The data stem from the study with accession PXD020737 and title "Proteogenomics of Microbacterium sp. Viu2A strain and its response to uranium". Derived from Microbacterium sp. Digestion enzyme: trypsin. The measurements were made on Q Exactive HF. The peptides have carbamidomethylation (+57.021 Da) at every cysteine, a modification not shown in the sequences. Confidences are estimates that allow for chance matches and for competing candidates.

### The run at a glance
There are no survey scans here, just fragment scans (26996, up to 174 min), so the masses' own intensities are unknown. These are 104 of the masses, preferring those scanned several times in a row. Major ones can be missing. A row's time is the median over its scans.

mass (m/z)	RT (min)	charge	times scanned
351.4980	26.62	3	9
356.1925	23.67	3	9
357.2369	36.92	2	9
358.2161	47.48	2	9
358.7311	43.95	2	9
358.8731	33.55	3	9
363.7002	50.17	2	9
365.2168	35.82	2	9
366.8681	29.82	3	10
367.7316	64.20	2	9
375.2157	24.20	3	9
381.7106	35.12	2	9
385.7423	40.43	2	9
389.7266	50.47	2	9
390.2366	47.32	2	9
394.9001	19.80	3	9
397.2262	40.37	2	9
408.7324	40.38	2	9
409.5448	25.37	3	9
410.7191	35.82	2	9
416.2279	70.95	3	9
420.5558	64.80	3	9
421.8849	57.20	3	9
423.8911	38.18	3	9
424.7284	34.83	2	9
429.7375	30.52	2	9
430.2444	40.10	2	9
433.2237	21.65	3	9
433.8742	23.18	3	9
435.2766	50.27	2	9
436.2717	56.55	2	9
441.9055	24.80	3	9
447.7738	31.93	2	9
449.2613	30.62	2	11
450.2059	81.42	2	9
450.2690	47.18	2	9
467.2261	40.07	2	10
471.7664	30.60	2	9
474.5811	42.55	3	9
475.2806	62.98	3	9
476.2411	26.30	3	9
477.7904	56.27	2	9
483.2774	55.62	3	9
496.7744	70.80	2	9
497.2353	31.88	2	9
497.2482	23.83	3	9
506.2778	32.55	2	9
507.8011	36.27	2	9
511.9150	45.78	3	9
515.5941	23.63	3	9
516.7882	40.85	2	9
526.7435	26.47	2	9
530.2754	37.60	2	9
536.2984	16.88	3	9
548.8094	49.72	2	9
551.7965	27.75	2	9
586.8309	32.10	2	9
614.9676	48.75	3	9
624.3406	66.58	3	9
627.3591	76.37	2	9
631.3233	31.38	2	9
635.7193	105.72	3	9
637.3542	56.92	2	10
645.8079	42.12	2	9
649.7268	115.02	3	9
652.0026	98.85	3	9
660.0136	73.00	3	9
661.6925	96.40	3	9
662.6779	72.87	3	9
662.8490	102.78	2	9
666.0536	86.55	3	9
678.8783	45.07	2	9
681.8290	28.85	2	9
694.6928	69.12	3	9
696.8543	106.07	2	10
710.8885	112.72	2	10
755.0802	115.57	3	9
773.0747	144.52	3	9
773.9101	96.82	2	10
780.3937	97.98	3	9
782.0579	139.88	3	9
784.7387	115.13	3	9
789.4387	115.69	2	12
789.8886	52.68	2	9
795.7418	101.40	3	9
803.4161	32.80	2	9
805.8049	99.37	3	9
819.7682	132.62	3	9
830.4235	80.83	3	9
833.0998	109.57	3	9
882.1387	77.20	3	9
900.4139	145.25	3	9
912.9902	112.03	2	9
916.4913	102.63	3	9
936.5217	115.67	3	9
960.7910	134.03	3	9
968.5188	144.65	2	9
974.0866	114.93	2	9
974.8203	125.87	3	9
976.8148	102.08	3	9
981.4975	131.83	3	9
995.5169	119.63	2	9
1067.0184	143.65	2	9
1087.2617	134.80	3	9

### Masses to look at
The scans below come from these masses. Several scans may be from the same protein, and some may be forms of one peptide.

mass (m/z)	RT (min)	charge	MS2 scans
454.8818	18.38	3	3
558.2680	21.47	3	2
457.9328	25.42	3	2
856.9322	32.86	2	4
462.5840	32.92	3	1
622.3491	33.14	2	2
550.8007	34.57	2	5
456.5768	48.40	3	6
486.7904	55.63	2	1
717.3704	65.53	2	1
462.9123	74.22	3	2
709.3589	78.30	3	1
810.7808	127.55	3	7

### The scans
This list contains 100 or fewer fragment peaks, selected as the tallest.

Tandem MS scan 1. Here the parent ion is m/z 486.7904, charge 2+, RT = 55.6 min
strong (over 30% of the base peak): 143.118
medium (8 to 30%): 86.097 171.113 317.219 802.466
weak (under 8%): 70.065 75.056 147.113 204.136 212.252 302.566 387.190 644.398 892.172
Top candidate: GIGTEVVLGK
How sure: confident, 99%
Protein: Acetylglutamate kinase (argB, A0ACD4B9X3, Microbacterium maritypicum)
Ion assignments:
86.097,Imm-L/I
143.118,a2
147.113,y1
171.113,b2
204.136,y2
317.219,y3
387.190,internal GTEV
644.398,y6
802.466,y8

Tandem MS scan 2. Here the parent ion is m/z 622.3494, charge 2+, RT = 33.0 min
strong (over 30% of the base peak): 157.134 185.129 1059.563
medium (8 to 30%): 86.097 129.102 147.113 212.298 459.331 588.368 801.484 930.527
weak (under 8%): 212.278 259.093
Top candidate: ALEENVELKAK
How sure: confident, 99%
Protein: DivIVA domain-containing protein (NMQ05_07210, A0ACD4B9V8, Microbacterium maritypicum)
Ion assignments:
86.097,Imm-L/I
129.102,y1-H2O
147.113,y1
157.134,a2
185.129,b2
259.093,internal EE
459.331,y4
588.368,y5
801.484,y7
930.527,y8
1059.563,y9

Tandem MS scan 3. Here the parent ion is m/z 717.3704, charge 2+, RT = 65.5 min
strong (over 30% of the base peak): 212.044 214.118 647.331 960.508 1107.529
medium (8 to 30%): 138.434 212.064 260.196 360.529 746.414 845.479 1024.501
Top candidate: GGVIM[Oxidation]DVVTAEQAK
How sure: probable, 90%
Protein: Pyridoxal 5'-phosphate synthase subunit PdxS (pdxS, A0AAD3X558, Microbacterium maritypicum)
Ion assignments:
214.118,b3
647.331,y6
746.414,y7
845.479,y8
960.508,y9
1107.529,y10

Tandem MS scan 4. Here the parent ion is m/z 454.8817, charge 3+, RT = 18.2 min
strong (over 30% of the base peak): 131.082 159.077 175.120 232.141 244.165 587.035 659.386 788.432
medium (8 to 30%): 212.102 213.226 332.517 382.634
Top candidate: TGDGPM[Oxidation]EAVKEGR
How sure: probable, 90%
Protein: DUF3117 domain-containing protein (NMQ05_11755, A0ACD4B2Q2, Microbacterium maritypicum)
Ion assignments:
131.082,a2
159.077,b2
175.120,y1
232.141,y2
659.386,y6
788.432,y7

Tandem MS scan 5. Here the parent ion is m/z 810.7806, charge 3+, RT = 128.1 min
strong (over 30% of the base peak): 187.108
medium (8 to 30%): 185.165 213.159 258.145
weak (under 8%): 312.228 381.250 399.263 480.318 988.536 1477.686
Top candidate: LVVSVNDAEAKELHDVLAAVVAPA
How sure: possible, 60%
Protein: DUF3117 domain-containing protein (NMQ05_11755, A0ACD4B2Q2, Microbacterium maritypicum), if the peptide is right
Ion assignments:
185.165,a2
187.108,y2
213.159,b2
258.145,y3
312.228,b3
381.250,b4-H2O
399.263,b4
480.318,b5-H2O

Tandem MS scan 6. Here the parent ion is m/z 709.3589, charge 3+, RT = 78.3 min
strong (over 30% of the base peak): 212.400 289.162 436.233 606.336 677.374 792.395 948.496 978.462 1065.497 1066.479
Top candidate: INSHGPIATGLSGEDAGLFGGR
How sure: probable, 90%
Protein: Acetylglutamate kinase (argB, A0ACD4B9X3, Microbacterium maritypicum)
Ion assignments:
289.162,y3
436.233,y4
606.336,y6
677.374,y7
792.395,y8
948.496,b10
978.462,y10
1065.497,y11

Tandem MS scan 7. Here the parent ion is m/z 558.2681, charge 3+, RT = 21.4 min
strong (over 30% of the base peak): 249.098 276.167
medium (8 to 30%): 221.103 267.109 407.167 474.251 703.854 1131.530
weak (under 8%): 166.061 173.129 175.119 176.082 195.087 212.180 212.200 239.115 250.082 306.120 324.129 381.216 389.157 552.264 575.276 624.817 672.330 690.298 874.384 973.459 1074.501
Top candidate: EHGTVSDADTIRDTR
How sure: confident, 99%
Protein: [acyl-carrier-protein] S-malonyltransferase (MLI01_20040, A0A4Y4B8K9, Microbacterium maritypicum)
Ion assignments:
175.119,y1
195.087,internal HG
239.115,a2
249.098,b2-H2O
267.109,b2
276.167,y2
306.120,b3-H2O
324.129,b3
381.216,y6 2+
407.167,b4-H2O
474.251,y8 2+
552.264,precursor-H2O 3+
575.276,y10 2+
624.817,y11 2+
703.854,y13 2+
1131.530,y10-H2O

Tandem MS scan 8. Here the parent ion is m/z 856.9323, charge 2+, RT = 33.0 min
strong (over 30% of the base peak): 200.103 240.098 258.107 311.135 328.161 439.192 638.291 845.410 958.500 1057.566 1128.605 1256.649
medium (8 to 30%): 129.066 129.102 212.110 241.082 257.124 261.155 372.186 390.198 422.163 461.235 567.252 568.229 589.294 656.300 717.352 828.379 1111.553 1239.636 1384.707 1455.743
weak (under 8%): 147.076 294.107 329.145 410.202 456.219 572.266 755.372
Top candidate: EQAQQAVLQQQAENK
How sure: confident, 99%
Protein: Flotillin (MLI01_29580, A0A4Y4BDU8, Microbacterium maritypicum)
Ion assignments:
129.102,y1-H2O
200.103,internal QA
240.098,b2-H2O
241.082,b2-NH3
257.124,internal QQ
258.107,b2
261.155,y2
311.135,b3-H2O
328.161,internal QAQ
329.145,b3
372.186,y3-H2O
390.198,y3
439.192,b4-H2O
456.219,internal QAQQ
461.235,y4
567.252,b5-H2O
568.229,b5-NH3
572.266,y5-NH3
589.294,y5
638.291,b6-H2O
656.300,b6
717.352,y6
755.372,b7
828.379,y7-NH3
845.410,y7
958.500,y8
1057.566,y9
1111.553,y10-NH3
1128.605,y10
1239.636,y11-NH3
1256.649,y11
1384.707,y12
1455.743,y13

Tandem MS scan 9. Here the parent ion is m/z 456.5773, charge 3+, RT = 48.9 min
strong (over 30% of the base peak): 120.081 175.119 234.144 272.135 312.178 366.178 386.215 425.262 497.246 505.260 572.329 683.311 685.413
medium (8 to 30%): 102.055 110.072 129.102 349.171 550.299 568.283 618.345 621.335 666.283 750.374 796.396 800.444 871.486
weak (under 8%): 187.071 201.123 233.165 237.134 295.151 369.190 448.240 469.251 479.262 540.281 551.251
Top candidate: RDPQADLFLHR
How sure: confident, 99%
Protein: Glutamate--tRNA ligase (gltX, A0A4Y4B246, Microbacterium maritypicum)
Ion assignments:
110.072,Imm-H
120.081,Imm-F
175.119,y1
187.071,internal AD
272.135,b2
295.151,y2-NH3
312.178,y2
369.190,b3
425.262,y3
469.251,a4
497.246,b4
540.281,y9-NH3 2+
551.251,b5-NH3
568.283,b5
572.329,y4
666.283,b6-NH3
683.311,b6
685.413,y5
796.396,b7
800.444,y6
871.486,y7
Probable co-eluting peptide: VHEIAAELGVDSK/3 at m/z 456.58, with y2 234.144, b2 237.134, y3 349.171, b3 366.178, y4 448.240, b4 479.262, y5 505.260, b5 550.299, y6 618.345, b6 621.335, b7 750.374

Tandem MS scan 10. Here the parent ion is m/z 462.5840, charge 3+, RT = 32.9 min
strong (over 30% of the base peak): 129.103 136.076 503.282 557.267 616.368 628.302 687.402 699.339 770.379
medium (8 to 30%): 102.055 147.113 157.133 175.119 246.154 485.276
Top candidate: ERAAEAAAIEQVK
How sure: confident, 99%
Protein: Flotillin (MLI01_29580, A0A4Y4BDU8, Microbacterium maritypicum)
Ion assignments:
102.055,a1
129.103,y1-H2O
147.113,y1
485.276,y4-H2O
503.282,y4
557.267,b5
616.368,y5
628.302,b6
687.402,y6
699.339,b7
770.379,b8

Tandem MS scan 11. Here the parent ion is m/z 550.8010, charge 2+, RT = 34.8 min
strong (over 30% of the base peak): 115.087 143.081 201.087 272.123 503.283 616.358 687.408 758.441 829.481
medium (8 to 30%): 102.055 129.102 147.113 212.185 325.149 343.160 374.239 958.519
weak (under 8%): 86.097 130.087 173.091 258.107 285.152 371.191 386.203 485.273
Against scan 10, the neutral mass is about 285.14 Da lighter. Recurring here: that scan's y1, y4, y5 and y6. Shifted by that mass: that scan's b5 to 272.123 (b3 here), b6 to 343.160 (b4 here).
Top candidate: AAEAAAIEQVK
How sure: confident, 99%
Protein: Flotillin (MLI01_29580, A0A4Y4BDU8, Microbacterium maritypicum)
Ion assignments:
86.097,Imm-L/I
102.055,Imm-E
115.087,a2
129.102,y1-H2O
130.087,y1-NH3
143.081,b2
147.113,y1
173.091,internal AE-CO
201.087,internal AE
258.107,internal EQ
272.123,b3
325.149,b4-H2O
343.160,b4
371.191,internal IEQ
374.239,y3
485.273,y4-H2O
503.283,y4
616.358,y5
687.408,y6
758.441,y7
829.481,y8
958.519,y9

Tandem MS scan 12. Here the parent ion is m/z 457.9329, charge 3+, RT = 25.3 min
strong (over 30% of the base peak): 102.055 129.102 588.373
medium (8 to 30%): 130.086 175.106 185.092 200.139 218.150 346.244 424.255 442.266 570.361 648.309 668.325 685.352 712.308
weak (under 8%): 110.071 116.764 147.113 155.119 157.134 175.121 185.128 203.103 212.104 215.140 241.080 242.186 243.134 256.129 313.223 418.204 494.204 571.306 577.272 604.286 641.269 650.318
Against scan 2, this peptide measures about 128.09 Da heavier. Recurring here: scan 2's y1 and y5. Moved by the same mass: that scan's b2 to 313.223 (b3 here).
Top candidate: KALEENVELKAK
How sure: confident, 99%
Protein: DivIVA domain-containing protein (NMQ05_07210, A0ACD4B9V8, Microbacterium maritypicum)
Ion assignments:
102.055,Imm-E
129.102,y1-H2O
130.086,y1-NH3
147.113,y1
157.134,internal AL-CO
185.128,internal AL
200.139,b2
215.140,internal LE-CO
218.150,y2
242.186,internal LK
243.134,internal LE
313.223,b3
346.244,y3
424.255,b4-H2O
442.266,b4
570.361,y5-H2O
571.306,b5
588.373,y5
668.325,b6-NH3
685.352,b6

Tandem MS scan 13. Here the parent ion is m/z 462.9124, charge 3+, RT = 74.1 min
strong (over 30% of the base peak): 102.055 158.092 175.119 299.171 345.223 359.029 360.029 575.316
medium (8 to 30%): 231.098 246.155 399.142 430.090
Top candidate: NALIAEAETEVAR
How sure: probable, 90%
Protein: DivIVA domain-containing protein (NMQ05_07210, A0ACD4B9V8, Microbacterium maritypicum)
Ion assignments:
102.055,Imm-E
158.092,a2
175.119,y1
231.098,internal ET
246.155,y2
299.171,b3
345.223,y3
575.316,y5

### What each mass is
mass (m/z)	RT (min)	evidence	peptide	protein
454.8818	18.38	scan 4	TGDGPM[Oxidation]EAVKEGR	DUF3117 domain-containing protein (A0ACD4B2Q2)
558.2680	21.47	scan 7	EHGTVSDADTIRDTR	[acyl-carrier-protein] S-malonyltransferase (A0A4Y4B8K9)
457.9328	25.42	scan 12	KALEENVELKAK	DivIVA domain-containing protein (A0ACD4B9V8)
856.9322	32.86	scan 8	EQAQQAVLQQQAENK	Flotillin (A0A4Y4BDU8)
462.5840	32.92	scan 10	ERAAEAAAIEQVK	Flotillin (A0A4Y4BDU8)
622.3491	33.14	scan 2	ALEENVELKAK	DivIVA domain-containing protein (A0ACD4B9V8)
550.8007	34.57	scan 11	AAEAAAIEQVK	Flotillin (A0A4Y4BDU8)
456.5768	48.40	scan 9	RDPQADLFLHR	gltX
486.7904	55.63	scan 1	GIGTEVVLGK	argB
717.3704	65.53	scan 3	GGVIM[Oxidation]DVVTAEQAK	pdxS
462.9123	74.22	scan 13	NALIAEAETEVAR	DivIVA domain-containing protein (A0ACD4B9V8)
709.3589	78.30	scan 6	INSHGPIATGLSGEDAGLFGGR	argB
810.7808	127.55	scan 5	LVVSVNDAEAKELHDVLAAVVAPA (uncertain)	DUF3117 domain-containing protein (A0ACD4B2Q2), if the peptide is right

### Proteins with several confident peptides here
- Scans 1 and 6: 2 peptides of Acetylglutamate kinase (argB, A0ACD4B9X3, Microbacterium maritypicum). These scans cover residues 120-141 and 291-300 of its 305 residues.
- Scans 2, 12 and 13: 3 peptides of DivIVA domain-containing protein (NMQ05_07210, A0ACD4B9V8, Microbacterium maritypicum). These scans cover residues 40-51 and 117-129 of its 198 residues.
- Scans 8, 10 and 11: 3 peptides of Flotillin (MLI01_29580, A0A4Y4BDU8, Microbacterium maritypicum). These scans cover residues 281-295 and 326-338 of its 534 residues.